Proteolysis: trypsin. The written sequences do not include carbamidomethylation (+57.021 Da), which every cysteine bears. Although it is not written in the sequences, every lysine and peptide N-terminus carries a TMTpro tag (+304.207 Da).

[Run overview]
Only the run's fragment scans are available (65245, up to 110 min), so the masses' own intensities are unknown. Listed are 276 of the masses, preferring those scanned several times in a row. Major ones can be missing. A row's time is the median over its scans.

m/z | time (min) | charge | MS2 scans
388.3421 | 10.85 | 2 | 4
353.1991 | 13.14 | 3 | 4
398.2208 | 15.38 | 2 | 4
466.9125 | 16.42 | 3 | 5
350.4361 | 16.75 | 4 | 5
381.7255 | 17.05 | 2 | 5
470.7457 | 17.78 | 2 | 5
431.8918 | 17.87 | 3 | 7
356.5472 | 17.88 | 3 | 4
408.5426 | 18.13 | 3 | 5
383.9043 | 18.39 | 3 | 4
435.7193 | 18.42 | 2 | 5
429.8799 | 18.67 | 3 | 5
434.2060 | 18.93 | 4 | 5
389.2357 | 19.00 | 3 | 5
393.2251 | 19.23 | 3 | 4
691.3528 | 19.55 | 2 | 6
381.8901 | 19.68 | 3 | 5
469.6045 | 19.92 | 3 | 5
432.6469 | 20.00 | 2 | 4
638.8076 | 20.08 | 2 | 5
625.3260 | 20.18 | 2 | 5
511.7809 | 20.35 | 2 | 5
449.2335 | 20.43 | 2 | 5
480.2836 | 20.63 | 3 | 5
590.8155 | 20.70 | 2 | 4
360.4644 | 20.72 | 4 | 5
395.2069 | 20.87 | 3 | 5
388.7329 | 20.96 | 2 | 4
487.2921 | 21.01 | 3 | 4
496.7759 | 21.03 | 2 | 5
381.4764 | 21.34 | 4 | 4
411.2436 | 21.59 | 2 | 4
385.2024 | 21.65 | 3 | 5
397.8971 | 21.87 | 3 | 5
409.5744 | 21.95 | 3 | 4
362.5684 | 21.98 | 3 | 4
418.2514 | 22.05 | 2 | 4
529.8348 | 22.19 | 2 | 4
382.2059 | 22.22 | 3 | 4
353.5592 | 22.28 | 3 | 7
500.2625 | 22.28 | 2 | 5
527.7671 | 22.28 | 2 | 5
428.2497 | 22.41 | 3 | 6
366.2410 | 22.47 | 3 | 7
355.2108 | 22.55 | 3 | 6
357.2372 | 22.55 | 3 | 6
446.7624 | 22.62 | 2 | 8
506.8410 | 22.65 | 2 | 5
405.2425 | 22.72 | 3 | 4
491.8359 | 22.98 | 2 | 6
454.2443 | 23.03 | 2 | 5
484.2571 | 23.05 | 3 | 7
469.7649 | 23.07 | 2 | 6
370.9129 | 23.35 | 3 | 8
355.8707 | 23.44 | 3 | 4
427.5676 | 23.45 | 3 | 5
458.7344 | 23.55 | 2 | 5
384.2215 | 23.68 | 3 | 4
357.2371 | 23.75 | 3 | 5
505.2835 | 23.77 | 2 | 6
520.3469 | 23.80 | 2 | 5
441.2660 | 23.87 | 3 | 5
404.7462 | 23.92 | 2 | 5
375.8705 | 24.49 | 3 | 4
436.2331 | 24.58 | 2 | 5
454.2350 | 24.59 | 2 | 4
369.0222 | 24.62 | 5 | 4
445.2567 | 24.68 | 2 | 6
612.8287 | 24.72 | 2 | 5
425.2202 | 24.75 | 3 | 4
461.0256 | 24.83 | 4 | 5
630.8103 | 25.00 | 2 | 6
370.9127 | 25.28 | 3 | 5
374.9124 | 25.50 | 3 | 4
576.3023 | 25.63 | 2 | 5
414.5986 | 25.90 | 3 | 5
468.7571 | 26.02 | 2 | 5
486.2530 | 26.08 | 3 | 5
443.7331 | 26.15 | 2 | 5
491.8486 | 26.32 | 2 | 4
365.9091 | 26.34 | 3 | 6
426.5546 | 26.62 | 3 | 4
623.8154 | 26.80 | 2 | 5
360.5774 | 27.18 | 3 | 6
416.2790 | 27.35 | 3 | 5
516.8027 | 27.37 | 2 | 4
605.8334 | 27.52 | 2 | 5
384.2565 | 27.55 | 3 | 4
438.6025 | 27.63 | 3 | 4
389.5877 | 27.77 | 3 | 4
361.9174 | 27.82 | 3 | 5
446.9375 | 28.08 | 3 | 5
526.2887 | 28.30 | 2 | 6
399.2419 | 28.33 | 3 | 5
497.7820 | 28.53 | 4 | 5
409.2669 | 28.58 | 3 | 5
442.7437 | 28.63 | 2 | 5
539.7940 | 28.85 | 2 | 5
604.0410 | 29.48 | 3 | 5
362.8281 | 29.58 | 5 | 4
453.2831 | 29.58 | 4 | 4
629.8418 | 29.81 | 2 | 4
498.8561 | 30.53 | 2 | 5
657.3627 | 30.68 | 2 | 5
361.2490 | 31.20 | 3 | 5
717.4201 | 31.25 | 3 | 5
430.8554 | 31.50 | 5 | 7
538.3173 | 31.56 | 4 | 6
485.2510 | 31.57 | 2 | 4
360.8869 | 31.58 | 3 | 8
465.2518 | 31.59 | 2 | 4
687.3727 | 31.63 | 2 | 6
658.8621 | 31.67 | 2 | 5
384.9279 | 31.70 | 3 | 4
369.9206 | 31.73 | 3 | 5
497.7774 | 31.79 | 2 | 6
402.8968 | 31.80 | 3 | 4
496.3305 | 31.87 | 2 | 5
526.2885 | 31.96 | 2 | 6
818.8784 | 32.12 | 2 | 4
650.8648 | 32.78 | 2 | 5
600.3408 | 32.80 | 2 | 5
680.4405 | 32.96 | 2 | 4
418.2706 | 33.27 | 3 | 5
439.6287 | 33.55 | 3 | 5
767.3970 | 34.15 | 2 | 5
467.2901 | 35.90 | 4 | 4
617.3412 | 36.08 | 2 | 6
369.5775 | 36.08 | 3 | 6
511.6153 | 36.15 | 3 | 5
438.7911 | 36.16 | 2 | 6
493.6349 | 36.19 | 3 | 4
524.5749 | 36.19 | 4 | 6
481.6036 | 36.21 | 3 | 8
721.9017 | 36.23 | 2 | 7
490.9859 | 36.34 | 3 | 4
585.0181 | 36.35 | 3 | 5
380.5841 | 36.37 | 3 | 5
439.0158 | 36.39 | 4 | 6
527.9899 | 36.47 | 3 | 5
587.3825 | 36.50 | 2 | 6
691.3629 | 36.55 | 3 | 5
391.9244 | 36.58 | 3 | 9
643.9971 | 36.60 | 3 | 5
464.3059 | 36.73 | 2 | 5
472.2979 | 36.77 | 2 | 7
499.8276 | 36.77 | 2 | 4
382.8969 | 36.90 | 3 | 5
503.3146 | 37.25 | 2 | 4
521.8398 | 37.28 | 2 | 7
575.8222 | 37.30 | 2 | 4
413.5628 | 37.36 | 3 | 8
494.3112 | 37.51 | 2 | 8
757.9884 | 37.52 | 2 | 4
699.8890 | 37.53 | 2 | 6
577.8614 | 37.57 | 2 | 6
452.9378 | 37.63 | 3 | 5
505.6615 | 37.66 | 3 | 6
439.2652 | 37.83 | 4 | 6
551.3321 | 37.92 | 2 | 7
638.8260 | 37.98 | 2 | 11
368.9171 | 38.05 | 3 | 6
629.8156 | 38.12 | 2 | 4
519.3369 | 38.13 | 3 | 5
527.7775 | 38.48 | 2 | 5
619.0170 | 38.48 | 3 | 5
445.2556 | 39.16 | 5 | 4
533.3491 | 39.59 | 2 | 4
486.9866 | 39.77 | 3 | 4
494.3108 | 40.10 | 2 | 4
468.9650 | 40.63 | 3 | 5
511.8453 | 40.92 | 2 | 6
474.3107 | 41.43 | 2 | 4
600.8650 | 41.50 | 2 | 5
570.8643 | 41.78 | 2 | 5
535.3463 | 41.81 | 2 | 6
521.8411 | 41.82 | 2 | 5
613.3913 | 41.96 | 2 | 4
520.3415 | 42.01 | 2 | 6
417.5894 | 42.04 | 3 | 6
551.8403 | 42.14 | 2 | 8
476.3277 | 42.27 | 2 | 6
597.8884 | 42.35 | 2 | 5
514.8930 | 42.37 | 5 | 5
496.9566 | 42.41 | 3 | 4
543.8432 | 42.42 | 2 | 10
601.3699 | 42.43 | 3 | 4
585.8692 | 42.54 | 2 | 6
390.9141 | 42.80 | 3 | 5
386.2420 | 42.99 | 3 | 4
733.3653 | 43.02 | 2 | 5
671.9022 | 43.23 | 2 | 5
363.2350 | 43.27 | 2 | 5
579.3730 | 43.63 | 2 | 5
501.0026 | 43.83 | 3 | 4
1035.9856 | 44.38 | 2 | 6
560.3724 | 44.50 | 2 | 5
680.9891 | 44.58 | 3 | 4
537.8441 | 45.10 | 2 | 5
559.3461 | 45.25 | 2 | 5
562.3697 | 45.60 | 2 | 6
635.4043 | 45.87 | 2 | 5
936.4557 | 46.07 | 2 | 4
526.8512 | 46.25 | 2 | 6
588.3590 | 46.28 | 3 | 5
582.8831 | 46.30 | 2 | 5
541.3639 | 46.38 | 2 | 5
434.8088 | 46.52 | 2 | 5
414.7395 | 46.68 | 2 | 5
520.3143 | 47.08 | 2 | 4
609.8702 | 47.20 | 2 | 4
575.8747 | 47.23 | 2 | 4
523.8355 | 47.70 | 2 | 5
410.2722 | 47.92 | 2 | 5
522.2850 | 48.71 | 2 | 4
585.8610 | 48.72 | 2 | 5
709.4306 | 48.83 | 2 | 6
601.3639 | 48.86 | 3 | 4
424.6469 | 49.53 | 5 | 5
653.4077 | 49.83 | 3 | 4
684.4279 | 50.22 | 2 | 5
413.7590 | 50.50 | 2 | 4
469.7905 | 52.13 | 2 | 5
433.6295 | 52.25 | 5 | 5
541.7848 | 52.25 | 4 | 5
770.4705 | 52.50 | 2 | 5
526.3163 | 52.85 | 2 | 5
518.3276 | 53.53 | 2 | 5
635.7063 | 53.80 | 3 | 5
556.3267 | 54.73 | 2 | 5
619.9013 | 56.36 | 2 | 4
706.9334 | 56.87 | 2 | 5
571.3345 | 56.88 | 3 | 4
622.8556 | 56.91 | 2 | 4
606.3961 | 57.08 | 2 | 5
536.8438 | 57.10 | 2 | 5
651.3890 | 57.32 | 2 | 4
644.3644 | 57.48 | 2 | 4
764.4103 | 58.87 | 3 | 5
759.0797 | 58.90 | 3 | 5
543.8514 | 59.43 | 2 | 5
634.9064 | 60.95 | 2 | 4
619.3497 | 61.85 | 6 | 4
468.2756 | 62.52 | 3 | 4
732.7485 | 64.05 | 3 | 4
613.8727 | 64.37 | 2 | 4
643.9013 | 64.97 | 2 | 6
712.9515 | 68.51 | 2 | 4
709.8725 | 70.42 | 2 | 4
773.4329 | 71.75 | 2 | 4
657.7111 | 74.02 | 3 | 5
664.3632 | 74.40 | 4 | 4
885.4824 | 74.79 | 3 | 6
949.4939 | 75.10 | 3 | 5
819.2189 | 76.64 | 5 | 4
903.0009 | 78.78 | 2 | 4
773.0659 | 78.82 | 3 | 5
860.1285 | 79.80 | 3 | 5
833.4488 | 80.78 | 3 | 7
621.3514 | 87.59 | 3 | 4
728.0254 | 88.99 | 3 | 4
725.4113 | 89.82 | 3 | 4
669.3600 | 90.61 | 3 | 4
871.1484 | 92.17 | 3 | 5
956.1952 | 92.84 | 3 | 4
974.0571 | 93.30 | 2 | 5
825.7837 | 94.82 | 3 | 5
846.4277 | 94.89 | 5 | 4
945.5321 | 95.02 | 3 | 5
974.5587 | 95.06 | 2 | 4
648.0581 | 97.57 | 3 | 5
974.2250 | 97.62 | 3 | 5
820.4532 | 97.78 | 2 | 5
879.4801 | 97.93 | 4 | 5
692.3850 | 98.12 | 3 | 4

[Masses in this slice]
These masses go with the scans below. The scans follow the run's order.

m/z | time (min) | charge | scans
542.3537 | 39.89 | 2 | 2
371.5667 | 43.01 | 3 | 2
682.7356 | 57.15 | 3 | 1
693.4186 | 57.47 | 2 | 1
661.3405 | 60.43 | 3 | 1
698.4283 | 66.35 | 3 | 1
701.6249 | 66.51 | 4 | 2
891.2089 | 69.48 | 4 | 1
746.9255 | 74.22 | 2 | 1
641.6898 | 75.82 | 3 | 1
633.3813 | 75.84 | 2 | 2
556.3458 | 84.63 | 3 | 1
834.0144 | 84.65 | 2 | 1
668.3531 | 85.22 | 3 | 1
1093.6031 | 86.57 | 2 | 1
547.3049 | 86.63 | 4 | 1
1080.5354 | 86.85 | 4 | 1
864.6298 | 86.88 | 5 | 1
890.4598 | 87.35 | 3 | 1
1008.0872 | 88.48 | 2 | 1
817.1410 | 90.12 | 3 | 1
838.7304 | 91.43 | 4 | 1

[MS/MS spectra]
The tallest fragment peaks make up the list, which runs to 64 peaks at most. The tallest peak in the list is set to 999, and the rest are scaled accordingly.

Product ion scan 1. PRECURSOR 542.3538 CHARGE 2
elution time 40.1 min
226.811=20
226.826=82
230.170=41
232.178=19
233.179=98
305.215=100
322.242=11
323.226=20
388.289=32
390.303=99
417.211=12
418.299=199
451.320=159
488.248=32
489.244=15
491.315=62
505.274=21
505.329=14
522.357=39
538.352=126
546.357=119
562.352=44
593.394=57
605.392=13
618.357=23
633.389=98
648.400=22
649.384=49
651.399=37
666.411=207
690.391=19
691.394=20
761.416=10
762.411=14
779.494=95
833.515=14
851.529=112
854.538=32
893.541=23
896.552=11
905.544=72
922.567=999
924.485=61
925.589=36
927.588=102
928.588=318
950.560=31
Peptide matches: no reliable match

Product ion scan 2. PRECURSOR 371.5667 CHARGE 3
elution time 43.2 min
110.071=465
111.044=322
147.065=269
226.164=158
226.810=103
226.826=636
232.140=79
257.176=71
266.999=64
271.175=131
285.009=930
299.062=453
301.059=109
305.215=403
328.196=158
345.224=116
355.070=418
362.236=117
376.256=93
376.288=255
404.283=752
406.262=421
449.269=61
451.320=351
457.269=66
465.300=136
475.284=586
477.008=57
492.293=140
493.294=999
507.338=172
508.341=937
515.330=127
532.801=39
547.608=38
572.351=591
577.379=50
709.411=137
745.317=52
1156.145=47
Peptide matches:
  VHGGILGR (99%)
Peak identities: 404.283 b1+; 572.351 y6+; 110.071 imm(H); 305.215 intact tag; 376.288 a1+; 328.196 b4++; 709.411 y7+; 271.175 b2++; 515.330 y5+; 345.224 y3+; 232.140 y2+

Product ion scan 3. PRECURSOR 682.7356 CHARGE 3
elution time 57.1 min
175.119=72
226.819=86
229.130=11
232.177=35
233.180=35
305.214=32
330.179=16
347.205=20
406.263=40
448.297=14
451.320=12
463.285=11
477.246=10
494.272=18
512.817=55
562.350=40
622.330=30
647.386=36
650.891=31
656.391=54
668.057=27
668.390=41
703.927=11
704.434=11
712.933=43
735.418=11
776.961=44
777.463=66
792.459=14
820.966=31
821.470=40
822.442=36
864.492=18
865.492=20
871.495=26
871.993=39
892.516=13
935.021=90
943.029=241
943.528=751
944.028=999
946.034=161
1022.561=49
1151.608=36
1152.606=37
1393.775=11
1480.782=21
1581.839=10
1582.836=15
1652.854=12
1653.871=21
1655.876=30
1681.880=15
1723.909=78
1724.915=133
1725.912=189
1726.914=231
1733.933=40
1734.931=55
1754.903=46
Peptide matches:
  TGKEVTSIQFTAR (99%)
Peak identities: 175.119 y1+; 777.463 b9++ M+1; 512.817 b4++; 656.391 b7++; 1022.561 y9+; 776.961 b9++; 712.933 b8++; 406.263 b1+; 562.350 b5++; 821.470 y12++ M+1; 1152.606 y10+ M+1; 822.442 y7+; 647.386 b7-H2O++; 1151.608 y10+; 305.214 intact tag; 820.966 y12++; 622.330 y5+; 347.205 y3+; 494.272 y4+; 330.179 y3-NH3+; 792.459 y11++; 448.297 b3++; 892.516 b11-NH3++; 704.434 b8-H2O++ M+1; 229.130 y2-NH3+; 703.927 b8-H2O++; 463.285 b2+; 735.418 y6+; 477.246 y4-NH3+

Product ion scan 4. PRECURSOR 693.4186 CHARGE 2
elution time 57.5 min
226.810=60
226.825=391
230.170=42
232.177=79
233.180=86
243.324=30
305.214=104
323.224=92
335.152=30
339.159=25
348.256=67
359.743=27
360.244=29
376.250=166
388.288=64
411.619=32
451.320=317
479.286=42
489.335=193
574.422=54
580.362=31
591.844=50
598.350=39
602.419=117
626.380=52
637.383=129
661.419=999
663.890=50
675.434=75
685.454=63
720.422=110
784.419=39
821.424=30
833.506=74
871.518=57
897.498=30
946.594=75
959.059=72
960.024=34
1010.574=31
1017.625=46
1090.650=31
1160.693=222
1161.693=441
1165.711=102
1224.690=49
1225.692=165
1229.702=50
Peptide matches:
  ALLM(ox)GEK (99%)
Peak identities: 661.419 parent-CH4SO++; 451.320 y1+; 489.335 b2+; 376.250 b1+; 637.383 y3+; 602.419 b3+; 720.422 y4-CH4SO+; 305.214 intact tag; 946.594 y6-CH4SO+; 833.506 y5-CH4SO+; 348.256 a1+; 685.454 b4-CH4SO+; 871.518 b6-CH4SO+; 574.422 a3+; 784.419 y4+; 580.362 y2+; 897.498 y5+

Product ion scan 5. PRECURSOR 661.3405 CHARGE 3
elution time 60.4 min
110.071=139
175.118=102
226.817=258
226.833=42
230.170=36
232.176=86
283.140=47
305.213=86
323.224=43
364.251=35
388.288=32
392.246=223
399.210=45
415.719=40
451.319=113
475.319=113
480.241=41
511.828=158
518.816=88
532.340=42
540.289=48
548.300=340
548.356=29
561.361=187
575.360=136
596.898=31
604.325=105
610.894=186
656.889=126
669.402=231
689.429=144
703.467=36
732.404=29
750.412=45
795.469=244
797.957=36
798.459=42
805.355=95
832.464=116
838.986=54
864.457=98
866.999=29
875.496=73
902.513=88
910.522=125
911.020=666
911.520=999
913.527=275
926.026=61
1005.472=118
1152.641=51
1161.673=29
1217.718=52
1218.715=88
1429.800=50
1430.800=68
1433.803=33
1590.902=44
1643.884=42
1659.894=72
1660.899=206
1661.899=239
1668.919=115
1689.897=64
Peptide matches:
  GIMGSNISIQYDSHR (90%)
Peak identities: 110.071 imm(H); 1005.472 y8+; 475.319 b2+; 175.118 y1+; 864.457 b6+; 805.355 y6+; 305.213 intact tag; 750.412 b5+; 399.210 y3+; 732.404 b5-H2O+

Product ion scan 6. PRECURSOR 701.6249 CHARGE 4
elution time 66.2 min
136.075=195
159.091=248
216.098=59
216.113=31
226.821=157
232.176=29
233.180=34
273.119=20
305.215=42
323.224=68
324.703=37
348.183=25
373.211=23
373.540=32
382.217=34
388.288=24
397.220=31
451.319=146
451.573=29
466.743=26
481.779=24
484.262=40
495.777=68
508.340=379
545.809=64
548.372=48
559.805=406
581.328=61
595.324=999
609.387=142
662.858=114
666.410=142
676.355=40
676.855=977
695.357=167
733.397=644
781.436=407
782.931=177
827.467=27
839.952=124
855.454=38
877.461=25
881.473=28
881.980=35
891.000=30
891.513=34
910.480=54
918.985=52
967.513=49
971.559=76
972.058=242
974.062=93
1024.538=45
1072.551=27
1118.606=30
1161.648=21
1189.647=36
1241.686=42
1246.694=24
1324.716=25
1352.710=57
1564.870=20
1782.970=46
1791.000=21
Peptide matches:
  RMQAAGAQAYLVNTGWN(deam)GTGK (99%)
Peak identities: 595.324 b9++; 676.855 b10++; 733.397 b11++; 781.436 y5+; 559.805 b8++; 508.340 y2+; 159.091 imm(W); 136.075 imm(Y); 782.931 b12++; 451.319 y1+; 609.387 y3+; 666.410 y4+; 839.952 b13++; 495.777 b7++; 216.098 NT internal; 1352.710 b10+; 910.480 b15-NH3++; 918.985 b15++; 967.513 y6+; 1024.538 y7+; 305.215 intact tag; 484.262 y6++; 324.703 y4-H2O++; 1189.647 b9+; 881.980 b14-H2O++ M+1; 382.217 y5-H2O++; 1118.606 b8+; 881.473 b14-H2O++; 1324.716 a10+; 1161.648 a9+; 273.119 NTG internal

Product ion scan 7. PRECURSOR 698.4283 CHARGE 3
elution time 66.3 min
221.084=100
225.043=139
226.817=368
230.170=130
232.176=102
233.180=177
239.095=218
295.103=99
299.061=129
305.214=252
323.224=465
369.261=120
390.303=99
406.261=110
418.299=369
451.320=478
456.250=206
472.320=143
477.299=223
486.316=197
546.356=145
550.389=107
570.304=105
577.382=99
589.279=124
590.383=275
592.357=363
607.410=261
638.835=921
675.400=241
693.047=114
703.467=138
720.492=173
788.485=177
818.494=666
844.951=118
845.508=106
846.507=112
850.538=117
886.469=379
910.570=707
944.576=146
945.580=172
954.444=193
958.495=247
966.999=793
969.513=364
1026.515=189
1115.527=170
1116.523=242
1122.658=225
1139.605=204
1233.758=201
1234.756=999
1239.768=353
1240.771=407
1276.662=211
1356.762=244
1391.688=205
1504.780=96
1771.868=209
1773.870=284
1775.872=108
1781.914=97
Peptide matches:
  KPHPDPLLLVAER (90%)
Peak identities: 910.570 y8+; 592.357 b5++; 305.214 intact tag; 1356.762 y12+; 1122.658 y10+; 486.316 b3++; 369.261 b1++
Further peaks fit a co-eluting peptide: LQELGVK [z=2] - 451.320 y1+; 546.356 b2+; 550.389 y2+; 607.410 y3+; 675.400 b3+; 720.492 y4+; 788.485 b4+; 845.508 b5+; 944.576 b6+

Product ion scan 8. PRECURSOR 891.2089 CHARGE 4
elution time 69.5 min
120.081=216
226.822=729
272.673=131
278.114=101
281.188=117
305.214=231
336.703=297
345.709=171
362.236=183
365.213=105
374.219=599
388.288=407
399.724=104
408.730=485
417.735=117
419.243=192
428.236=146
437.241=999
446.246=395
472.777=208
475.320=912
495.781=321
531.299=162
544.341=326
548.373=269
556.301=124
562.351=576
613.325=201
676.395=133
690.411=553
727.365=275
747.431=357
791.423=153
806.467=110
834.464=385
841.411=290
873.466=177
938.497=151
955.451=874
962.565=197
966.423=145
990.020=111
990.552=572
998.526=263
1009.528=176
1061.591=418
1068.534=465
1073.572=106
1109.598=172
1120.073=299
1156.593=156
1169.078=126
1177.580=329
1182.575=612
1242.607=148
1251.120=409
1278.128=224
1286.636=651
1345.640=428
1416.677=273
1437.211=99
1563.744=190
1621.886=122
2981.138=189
Peptide matches:
  GLSQGSGVAFDNEKFAYNINNNGHMLR (99%)
Peak identities: 475.320 b2+; 955.451 y8+; 1286.636 y19++; 1182.575 y10+; 562.351 b3+; 990.552 b8+; 690.411 b4+; 1068.534 y9+; 1345.640 y11+; 1061.591 b9+; 1251.120 y18++; 834.464 b6+; 747.431 b5+; 1177.580 y17++; 544.341 b3-H2O+; 1120.073 y16++; 841.411 y7+; 727.365 y6+; 1416.677 y12+; 998.526 y14++; 305.214 intact tag; 1278.128 y19-NH3++; 120.081 imm(F); 613.325 y5+; 419.243 y3+; 1563.744 y13+; 362.236 b1+; 873.466 b7-H2O+; 791.423 DNEK internal; 1242.607 y18-NH3++; 676.395 NEK internal; 1169.078 y17-NH3++; 556.301 y4+; 990.020 y14-NH3++; 806.467 a6+; 1073.572 b15++; 278.114 YN internal

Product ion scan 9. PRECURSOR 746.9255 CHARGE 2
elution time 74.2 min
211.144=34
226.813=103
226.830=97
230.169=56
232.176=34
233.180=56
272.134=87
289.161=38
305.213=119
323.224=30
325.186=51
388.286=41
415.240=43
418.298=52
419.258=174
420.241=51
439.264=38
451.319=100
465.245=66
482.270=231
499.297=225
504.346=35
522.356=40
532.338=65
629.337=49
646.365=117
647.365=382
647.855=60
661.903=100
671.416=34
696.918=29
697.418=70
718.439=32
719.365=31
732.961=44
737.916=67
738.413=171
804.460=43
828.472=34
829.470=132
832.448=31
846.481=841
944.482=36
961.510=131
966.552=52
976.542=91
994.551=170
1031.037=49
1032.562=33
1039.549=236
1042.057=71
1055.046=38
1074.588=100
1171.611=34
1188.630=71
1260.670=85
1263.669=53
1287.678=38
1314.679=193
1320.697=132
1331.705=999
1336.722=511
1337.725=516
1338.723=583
Peptide matches:
  NLDVTFPLNR (99%)
Peak identities: 846.481 y7+; 647.365 b3+; 482.270 y4-NH3+; 499.297 y4+; 419.258 b1+; 738.413 parent-NH3++; 994.551 b6+; 829.470 b5-H2O+; 961.510 y8+; 305.213 intact tag; 646.365 y5+; 1074.588 y9+; 976.542 b6-H2O+; 272.134 y2-NH3+; 737.916 parent-H2O++; 532.338 b2+; 966.552 a6+; 325.186 PLN internal; 629.337 y5-NH3+; 289.161 y2+; 944.482 y8-NH3+; 504.346 a2+; 828.472 y7-H2O+

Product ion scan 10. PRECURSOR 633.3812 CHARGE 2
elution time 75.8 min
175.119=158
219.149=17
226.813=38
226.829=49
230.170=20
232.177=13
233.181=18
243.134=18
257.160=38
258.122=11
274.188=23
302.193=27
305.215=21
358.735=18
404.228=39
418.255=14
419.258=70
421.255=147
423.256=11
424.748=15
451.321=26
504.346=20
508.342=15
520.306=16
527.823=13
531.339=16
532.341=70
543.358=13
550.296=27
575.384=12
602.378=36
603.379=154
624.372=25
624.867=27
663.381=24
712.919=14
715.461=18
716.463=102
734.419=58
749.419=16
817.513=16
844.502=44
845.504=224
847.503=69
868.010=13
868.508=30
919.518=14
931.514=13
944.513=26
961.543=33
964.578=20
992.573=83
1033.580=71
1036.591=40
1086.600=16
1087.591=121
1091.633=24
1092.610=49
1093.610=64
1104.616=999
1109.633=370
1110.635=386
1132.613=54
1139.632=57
Peptide matches:
  NLALEFVR (99%)
Peak identities: 845.504 b5+; 175.119 y1+; 603.379 b3+; 421.255 y3+; 716.463 b4+; 992.573 b6+; 532.341 b2+; 419.258 b1+; 847.503 y7+; 734.419 y6+; 404.228 y3-NH3+; 257.160 y2-NH3+; 550.296 y4+; 624.867 parent-NH3++; 624.372 parent-H2O++; 663.381 y5+; 1091.633 b7+; 274.188 y2+; 305.215 intact tag; 504.346 a2+; 964.578 a6+; 817.513 a5+; 575.384 a3+

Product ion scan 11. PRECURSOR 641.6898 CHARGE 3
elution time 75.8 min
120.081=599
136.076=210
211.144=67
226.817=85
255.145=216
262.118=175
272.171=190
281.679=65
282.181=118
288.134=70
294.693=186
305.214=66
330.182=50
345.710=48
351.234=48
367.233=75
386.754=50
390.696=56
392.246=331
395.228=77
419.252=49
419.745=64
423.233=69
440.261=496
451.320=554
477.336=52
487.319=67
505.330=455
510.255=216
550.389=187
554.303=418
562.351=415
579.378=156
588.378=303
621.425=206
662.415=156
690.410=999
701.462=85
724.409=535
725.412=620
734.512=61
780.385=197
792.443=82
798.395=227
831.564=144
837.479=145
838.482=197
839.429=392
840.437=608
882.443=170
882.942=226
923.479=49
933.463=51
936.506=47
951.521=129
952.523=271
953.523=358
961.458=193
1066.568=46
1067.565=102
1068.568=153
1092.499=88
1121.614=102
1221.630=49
Peptide matches:
  NDYTYMPLAVK (99%)
Peak identities: 451.320 y1+; 798.395 b4+; 136.076 imm(Y); 621.425 y3+; 780.385 b4-H2O+; 961.458 b5+; 550.389 y2+; 831.564 y5+; 1092.499 b6+; 305.214 intact tag; 734.512 y4+; 933.463 a5+

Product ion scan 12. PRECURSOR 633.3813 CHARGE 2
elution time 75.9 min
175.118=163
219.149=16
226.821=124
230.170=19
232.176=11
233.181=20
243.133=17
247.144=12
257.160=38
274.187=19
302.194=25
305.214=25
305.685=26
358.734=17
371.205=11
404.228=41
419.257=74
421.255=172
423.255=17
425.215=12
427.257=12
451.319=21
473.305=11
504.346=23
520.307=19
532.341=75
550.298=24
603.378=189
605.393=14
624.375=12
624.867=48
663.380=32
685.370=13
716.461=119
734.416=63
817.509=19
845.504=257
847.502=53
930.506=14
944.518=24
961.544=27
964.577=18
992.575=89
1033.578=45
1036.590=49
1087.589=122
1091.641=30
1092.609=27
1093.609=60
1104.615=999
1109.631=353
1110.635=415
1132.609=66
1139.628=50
The same precursor as scan 10 and at about the same time. Shared peaks include scan 10's b7+, y1+, y2+, y3+, y4+, y5+, y6+ and y7+.
Peptide matches:
  NLALEFVR (99%)
Peak identities: 845.504 b5+; 603.378 b3+; 421.255 y3+; 175.118 y1+; 716.461 b4+; 992.575 b6+; 532.341 b2+; 419.257 b1+; 734.416 y6+; 847.502 y7+; 624.867 parent-NH3++; 404.228 y3-NH3+; 257.160 y2-NH3+; 663.380 y5+; 1091.641 b7+; 305.214 intact tag; 550.298 y4+; 504.346 a2+; 817.509 a5+; 274.187 y2+; 964.577 a6+; 624.375 parent-H2O++; 427.257 LALE internal

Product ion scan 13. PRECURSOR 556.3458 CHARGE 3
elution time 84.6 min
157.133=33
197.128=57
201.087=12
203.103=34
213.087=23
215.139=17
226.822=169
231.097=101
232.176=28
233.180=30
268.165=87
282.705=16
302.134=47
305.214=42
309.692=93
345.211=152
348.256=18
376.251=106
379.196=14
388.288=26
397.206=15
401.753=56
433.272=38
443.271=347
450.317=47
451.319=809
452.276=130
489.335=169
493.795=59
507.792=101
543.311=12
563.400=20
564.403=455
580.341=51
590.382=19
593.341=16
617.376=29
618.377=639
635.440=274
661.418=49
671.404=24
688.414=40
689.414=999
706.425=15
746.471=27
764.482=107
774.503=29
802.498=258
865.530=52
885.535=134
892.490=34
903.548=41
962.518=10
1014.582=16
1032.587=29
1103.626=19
Peptide matches:
  AIEALTEAIK (99%)
Peak identities: 689.414 b4+; 451.319 y1+; 618.377 b3+; 564.403 y2+; 635.440 y3+; 802.498 b5+; 489.335 b2+; 885.535 b6-H2O+; 764.482 y4+; 376.251 b1+; 231.097 TE internal; 197.128 LT-H2O internal; 865.530 y5+; 661.418 a4+; 302.134 TEA internal; 305.214 intact tag; 903.548 b6+; 433.272 y5++; 203.103 TE-CO internal; 774.503 a5+; 1032.587 b7+; 746.471 y4-H2O+; 671.404 b4-H2O+; 213.087 TE-H2O internal; 1103.626 b8+; 590.382 a3+; 348.256 a1+; 215.139 LT internal; 282.705 y2++; 1014.582 b7-H2O+; 201.087 EA internal
Further peaks fit a co-eluting peptide: QFPVGEIYALAR [z=3] - 580.341 b2+; 593.341 y5+; 706.425 y6+; 892.490 y8+; 962.518 b6+

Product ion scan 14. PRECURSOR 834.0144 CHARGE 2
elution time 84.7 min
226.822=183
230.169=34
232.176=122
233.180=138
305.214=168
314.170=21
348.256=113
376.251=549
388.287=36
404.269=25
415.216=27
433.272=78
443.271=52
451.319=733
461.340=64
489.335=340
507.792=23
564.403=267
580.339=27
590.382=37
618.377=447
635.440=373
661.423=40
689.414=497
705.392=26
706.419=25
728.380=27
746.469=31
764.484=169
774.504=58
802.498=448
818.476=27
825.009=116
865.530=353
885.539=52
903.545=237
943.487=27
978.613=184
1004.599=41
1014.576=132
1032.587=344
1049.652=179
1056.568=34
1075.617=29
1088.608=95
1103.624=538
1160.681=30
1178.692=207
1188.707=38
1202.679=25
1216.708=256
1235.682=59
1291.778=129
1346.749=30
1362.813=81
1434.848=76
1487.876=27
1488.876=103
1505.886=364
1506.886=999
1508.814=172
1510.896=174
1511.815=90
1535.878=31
The same neutral mass as scan 13, in a different charge state and at about the same time. Shared peaks include scan 13's b7+, b8+, y1+, y2+, y3+, y4+, y5+ and y5++.
Peptide matches:
  AIEALTEAIK (99%)
Peak identities: 451.319 y1+; 376.251 b1+; 1103.624 b8+; 689.414 b4+; 802.498 b5+; 618.377 b3+; 635.440 y3+; 865.530 y5+; 1032.587 b7+; 489.335 b2+; 564.403 y2+; 1216.708 b9+; 903.545 b6+; 1178.692 y8+; 978.613 y6+; 1049.652 y7+; 764.484 y4+; 305.214 intact tag; 1014.576 b7-H2O+; 1291.778 y9+; 825.009 parent-H2O++; 348.256 a1+; 433.272 y5++; 461.340 a2+; 774.504 a5+; 885.539 b6-H2O+; 1004.599 a7+; 661.423 a4+; 1188.707 a9+; 590.382 a3+; 746.469 y4-H2O+; 1160.681 y8-H2O+; 415.216 EALT internal; 314.170 IEA internal

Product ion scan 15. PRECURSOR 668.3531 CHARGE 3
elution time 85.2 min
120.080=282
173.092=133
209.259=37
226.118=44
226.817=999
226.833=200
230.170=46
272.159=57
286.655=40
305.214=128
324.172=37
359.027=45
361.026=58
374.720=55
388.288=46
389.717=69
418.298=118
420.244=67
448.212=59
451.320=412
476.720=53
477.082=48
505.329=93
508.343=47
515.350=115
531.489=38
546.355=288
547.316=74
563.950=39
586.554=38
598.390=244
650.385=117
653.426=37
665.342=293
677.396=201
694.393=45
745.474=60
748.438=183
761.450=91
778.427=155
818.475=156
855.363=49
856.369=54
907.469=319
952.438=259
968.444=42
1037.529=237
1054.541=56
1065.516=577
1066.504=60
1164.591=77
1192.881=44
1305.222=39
Peptide matches:
  DTSGIEFMGYFK (99%)
Peak identities: 451.320 y1+; 907.469 b6+; 665.342 b4+; 120.080 imm(F); 598.390 y2+; 818.475 y4+; 778.427 b5+; 305.214 intact tag; 761.450 y3+; 420.244 b1+; 1054.541 b7+

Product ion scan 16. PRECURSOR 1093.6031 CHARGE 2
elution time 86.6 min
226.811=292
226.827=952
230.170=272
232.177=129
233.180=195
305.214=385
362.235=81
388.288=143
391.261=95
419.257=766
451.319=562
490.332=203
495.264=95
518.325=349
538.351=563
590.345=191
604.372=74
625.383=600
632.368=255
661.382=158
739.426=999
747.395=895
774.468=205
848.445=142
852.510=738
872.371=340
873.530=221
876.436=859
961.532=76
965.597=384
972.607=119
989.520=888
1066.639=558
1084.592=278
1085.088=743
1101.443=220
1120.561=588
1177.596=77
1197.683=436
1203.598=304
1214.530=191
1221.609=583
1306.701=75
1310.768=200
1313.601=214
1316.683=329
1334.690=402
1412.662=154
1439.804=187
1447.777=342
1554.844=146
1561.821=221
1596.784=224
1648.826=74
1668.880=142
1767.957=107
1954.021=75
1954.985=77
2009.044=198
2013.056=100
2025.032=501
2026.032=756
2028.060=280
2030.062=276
Peptide matches:
  NVNDELMTLLNSSK (99%)
Peak identities: 739.426 y4+; 747.395 b4+; 989.520 b6+; 876.436 b5+; 419.257 b1+; 1085.088 parent-NH3++; 852.510 y5+; 625.383 y3+; 1120.561 b7+; 1221.609 b8+; 538.351 y2+; 451.319 y1+; 1066.639 y7+; 1197.683 y8+; 1334.690 b9+; 305.214 intact tag; 965.597 y6+; 518.325 b2+; 1447.777 b10+; 1316.683 b9-H2O+; 1203.598 b8-H2O+; 1084.592 parent-H2O++; 632.368 b3+; 1561.821 b11+; 490.332 a2+; 1310.768 y9+; 590.345 y8-H2O++; 1439.804 y10+; 1554.844 y11+; 848.445 a5+; 1668.880 y12+; 1767.957 y13+; 391.261 a1+; 961.532 a6+; 1306.701 a9+; 604.372 a3+

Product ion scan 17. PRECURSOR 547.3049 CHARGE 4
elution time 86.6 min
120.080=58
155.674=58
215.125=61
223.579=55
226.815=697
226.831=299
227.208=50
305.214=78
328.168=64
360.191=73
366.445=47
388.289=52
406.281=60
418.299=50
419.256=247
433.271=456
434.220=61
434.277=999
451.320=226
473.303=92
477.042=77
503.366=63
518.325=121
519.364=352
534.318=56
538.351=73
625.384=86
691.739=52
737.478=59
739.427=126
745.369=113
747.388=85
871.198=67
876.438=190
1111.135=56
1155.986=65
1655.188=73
The same neutral mass as scan 16, at another charge and at about the same time. The peaks in common include that scan's b1+, b2+, b4+, b5+, y1+, y2+, y3+ and y4+.
Peptide matches:
  NVNDELMTLLNSSK (99%)
Peak identities: 419.256 b1+; 451.320 y1+; 876.438 b5+; 739.427 y4+; 518.325 b2+; 625.384 y3+; 747.388 b4+; 305.214 intact tag; 538.351 y2+

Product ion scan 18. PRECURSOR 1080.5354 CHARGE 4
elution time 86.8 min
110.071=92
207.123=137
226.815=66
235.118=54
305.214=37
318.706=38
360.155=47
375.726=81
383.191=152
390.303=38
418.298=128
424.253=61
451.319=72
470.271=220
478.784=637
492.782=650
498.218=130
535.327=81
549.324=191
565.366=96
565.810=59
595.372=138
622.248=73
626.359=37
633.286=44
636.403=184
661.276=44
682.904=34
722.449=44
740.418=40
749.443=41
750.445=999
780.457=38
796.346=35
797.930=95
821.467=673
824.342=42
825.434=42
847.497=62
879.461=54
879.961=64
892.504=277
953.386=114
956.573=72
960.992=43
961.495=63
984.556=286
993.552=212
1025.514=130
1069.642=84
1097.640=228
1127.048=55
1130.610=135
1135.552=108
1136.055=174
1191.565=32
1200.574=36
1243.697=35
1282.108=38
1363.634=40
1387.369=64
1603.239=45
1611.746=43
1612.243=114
Peptide matches:
  IFANPHLPGIDDYYEPFDFDYQNLHTAPEGSK (99%)
Peak identities: 750.445 b4+; 821.467 y5+; 492.782 b6++; 984.556 b6+; 892.504 y6+; 1097.640 b7+; 993.552 y7+; 549.324 b7++; 636.403 b3+; 1136.055 y17++ M+1; 383.191 PGID internal; 595.372 y3+; 207.123 PH-CO internal; 1130.610 y8+; 1025.514 b15++; 498.218 PGIDD internal; 418.298 b1+; 1612.243 y25++ M+1; 1135.552 y17++; 565.366 b2+; 797.930 b12++; 110.071 imm(H); 1069.642 a7+; 622.248 PFDFD internal; 451.319 y1+; 879.961 b13++ M+1; 961.495 b14++ M+1; 847.497 b5+; 565.810 y8++; 1127.048 y17-NH3++; 879.461 b13++; 235.118 PH internal; 360.155 PFD internal; 1603.239 y25-NH3++; 722.449 a4+; 960.992 b14++; 1611.746 y25++; 740.418 b11++; 390.303 a1+; 626.359 b9++; 305.214 intact tag; 1243.697 y9+; 682.904 b10++; 1191.565 y18-NH3++

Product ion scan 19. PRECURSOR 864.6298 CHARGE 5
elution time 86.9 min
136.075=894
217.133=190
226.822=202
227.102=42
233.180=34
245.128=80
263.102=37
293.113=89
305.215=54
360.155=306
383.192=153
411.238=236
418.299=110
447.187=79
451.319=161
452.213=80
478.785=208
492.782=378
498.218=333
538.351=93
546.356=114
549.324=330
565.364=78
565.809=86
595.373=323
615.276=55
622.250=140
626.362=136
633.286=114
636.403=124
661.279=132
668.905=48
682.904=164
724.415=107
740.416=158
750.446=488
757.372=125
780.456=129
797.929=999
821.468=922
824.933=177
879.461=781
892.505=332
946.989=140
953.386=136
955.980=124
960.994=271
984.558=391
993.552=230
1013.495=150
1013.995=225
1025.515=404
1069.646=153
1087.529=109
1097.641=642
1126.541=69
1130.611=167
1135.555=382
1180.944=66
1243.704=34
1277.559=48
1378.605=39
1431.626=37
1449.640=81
Same neutral mass as scan 18, in a different charge state and at about the same time. Recurring here: that scan's y3+, y5+, y6+, y7+, y8+, y8++, y9+ and y17++.
Peptide matches:
  IFANPHLPGIDDYYEPFDFDYQNLHTAPEGSK (99%)
Peak identities: 797.929 b12++; 821.468 y5+; 136.075 imm(Y); 879.461 b13++; 1097.641 b7+; 750.446 b4+; 1025.515 b15++; 984.558 b6+; 1135.555 y17++; 492.782 b6++; 498.218 PGIDD internal; 892.505 y6+; 549.324 b7++; 595.373 y3+; 360.155 PFD internal; 960.994 b14++; 411.238 y5++; 993.552 y7+; 1013.995 y15++ M+1; 217.133 PF-CO internal; 824.933 y12++; 1130.611 y8+; 682.904 b10++; 451.319 y1+; 740.416 b11++; 383.192 PGID internal; 1069.646 a7+; 1013.495 y15++; 622.250 PFDFD internal; 626.362 b9++; 661.279 PGIDDY internal; 757.372 y17+++; 955.980 y14++; 636.403 b3+; 418.299 b1+; 724.415 y4+; 538.351 y2+; 293.113 YE internal; 565.809 y8++; 245.128 PF internal; 565.364 b2+; 1126.541 y17-H2O++; 305.215 intact tag; 227.102 EP internal; 263.102 FD internal; 1243.704 y9+

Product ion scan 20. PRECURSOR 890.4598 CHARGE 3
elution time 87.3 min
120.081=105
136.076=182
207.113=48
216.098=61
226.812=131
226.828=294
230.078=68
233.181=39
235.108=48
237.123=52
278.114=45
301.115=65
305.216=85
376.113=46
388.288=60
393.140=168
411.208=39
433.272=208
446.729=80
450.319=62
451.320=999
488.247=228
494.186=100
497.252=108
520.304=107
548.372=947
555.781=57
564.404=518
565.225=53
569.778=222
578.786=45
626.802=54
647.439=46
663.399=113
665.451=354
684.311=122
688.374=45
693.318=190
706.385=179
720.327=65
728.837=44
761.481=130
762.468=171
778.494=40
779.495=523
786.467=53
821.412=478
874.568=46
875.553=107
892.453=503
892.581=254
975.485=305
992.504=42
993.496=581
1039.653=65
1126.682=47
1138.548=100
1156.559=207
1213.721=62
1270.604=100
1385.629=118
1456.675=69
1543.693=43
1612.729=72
Peptide matches:
  QSWDATYNDASSFLNTLK (99%)
Peak identities: 451.320 y1+; 993.496 b6+; 779.495 y4+; 564.404 y2+; 892.453 b5+; 821.412 b4+; 665.451 y3+; 975.485 b6-H2O+; 892.581 y5+; 433.272 b1+; 1156.559 b7+; 136.076 imm(Y); 706.385 b3+; 762.468 y4-NH3+; 393.140 YND internal; 761.481 y4-H2O+; 1385.629 b9+; 875.553 y5-NH3+; 520.304 b2+; 120.081 imm(F); 494.186 TYND internal; 1270.604 b8+; 1138.548 b7-H2O+; 305.216 intact tag; 1612.729 b12-H2O+; 1456.675 b10+; 230.078 ND internal; 301.115 NDA internal; 1039.653 y6+; 1213.721 y8+; 216.098 NT internal; 207.113 SF-CO internal; 235.108 SF internal; 1126.682 y7+; 647.439 y3-H2O+; 874.568 y5-H2O+; 278.114 YN internal; 688.374 b3-H2O+; 1543.693 b11+

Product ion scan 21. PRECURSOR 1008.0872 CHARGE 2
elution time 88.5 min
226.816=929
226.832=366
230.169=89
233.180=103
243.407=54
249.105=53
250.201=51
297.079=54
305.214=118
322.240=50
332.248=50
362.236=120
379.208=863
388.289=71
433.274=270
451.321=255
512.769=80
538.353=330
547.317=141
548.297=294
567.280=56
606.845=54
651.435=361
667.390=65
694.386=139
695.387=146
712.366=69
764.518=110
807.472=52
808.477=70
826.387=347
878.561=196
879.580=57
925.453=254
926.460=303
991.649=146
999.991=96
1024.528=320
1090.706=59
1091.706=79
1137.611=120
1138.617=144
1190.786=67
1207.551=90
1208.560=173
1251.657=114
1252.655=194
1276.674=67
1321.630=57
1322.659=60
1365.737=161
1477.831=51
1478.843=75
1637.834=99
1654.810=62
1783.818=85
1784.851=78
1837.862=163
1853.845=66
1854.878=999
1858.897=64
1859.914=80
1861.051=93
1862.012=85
Peptide matches:
  QDYDVVLNILSK (99%)
Peak identities: 651.435 y3+; 826.387 b4+; 538.353 y2+; 1024.528 b6+; 548.297 b2+; 433.274 b1+; 451.321 y1+; 925.453 b5+; 878.561 y5+; 991.649 y6+; 1138.617 b7+ M+1; 1137.611 b7+; 305.214 intact tag; 1251.657 b8+; 764.518 y4+; 1091.706 y7+ M+1; 1478.843 b10+ M+1; 1090.706 y7+; 1477.831 b10+

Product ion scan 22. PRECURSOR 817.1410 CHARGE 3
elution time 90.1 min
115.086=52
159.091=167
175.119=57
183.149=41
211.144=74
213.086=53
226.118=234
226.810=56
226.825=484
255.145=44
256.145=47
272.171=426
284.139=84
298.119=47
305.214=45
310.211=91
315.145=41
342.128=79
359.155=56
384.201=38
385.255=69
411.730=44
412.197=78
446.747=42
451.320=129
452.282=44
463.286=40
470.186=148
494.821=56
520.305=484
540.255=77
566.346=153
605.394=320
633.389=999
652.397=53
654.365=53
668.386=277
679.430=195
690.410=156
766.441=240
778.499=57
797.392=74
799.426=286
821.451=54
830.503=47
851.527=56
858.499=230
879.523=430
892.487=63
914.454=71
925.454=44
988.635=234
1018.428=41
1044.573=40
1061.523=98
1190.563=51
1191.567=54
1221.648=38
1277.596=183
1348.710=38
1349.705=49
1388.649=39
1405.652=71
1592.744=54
Peptide matches:
  FSLNLPDEQIPLVIDK (99%)
Peak identities: 879.523 b5+; 766.441 b4+; 988.635 y6+; 679.430 y3+; 566.346 y2+; 451.320 y1+; 778.499 y4+; 494.821 y6++; 851.527 a5+; 652.397 b3+; 1349.705 b9+ M+1; 305.214 intact tag; 452.282 b1+; 1348.710 b9+

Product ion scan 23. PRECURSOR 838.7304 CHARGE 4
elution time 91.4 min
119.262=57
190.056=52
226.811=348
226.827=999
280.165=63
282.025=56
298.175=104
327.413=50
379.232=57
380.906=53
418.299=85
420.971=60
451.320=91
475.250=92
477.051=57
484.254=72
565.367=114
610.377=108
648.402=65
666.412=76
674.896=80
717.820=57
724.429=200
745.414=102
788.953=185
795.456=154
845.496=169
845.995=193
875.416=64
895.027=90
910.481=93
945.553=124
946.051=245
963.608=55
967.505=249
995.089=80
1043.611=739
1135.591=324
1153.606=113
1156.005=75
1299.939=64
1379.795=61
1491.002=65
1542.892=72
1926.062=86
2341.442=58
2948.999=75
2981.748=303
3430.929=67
Peptide matches:
  IFTEDGVSIPVTVIEVEANRVTQVK (99%)
Peak identities: 1043.611 y16++; 1135.591 b8-H2O+; 967.505 b6+; 946.051 y14++ M+1; 724.429 y10++; 845.995 y12++ M+1; 788.953 y11++; 845.496 y12++; 795.456 b4+; 945.553 y14++; 565.367 b2+; 1153.606 b8+; 610.377 y8++; 298.175 SIP internal; 910.481 b5+; 451.320 y1+; 895.027 y13++; 418.299 b1+; 674.896 y9++; 995.089 y15++; 666.412 b3+; 648.402 b3-H2O+; 280.165 SIP-H2O internal

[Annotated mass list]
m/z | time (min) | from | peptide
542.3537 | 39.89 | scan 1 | unassigned
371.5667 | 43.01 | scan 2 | VHGGILGR
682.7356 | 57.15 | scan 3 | TGKEVTSIQFTAR
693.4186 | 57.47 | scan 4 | ALLM(ox)GEK
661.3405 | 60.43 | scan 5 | GIMGSNISIQYDSHR
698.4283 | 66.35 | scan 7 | KPHPDPLLLVAER
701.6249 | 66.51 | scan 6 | RMQAAGAQAYLVNTGWN(deam)GTGK
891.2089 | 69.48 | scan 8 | GLSQGSGVAFDNEKFAYNINNNGHMLR
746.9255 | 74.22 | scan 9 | NLDVTFPLNR
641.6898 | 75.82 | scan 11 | NDYTYMPLAVK
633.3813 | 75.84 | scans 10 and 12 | NLALEFVR
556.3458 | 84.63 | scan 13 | AIEALTEAIK
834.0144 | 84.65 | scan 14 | AIEALTEAIK
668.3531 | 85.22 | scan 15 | DTSGIEFMGYFK
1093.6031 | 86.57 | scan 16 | NVNDELMTLLNSSK
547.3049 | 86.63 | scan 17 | NVNDELMTLLNSSK
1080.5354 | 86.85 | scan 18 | IFANPHLPGIDDYYEPFDFDYQNLHTAPEGSK
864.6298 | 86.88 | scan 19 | IFANPHLPGIDDYYEPFDFDYQNLHTAPEGSK
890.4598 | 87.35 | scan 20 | QSWDATYNDASSFLNTLK
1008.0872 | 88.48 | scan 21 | QDYDVVLNILSK
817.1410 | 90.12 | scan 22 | FSLNLPDEQIPLVIDK
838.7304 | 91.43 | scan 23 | IFTEDGVSIPVTVIEVEANRVTQVK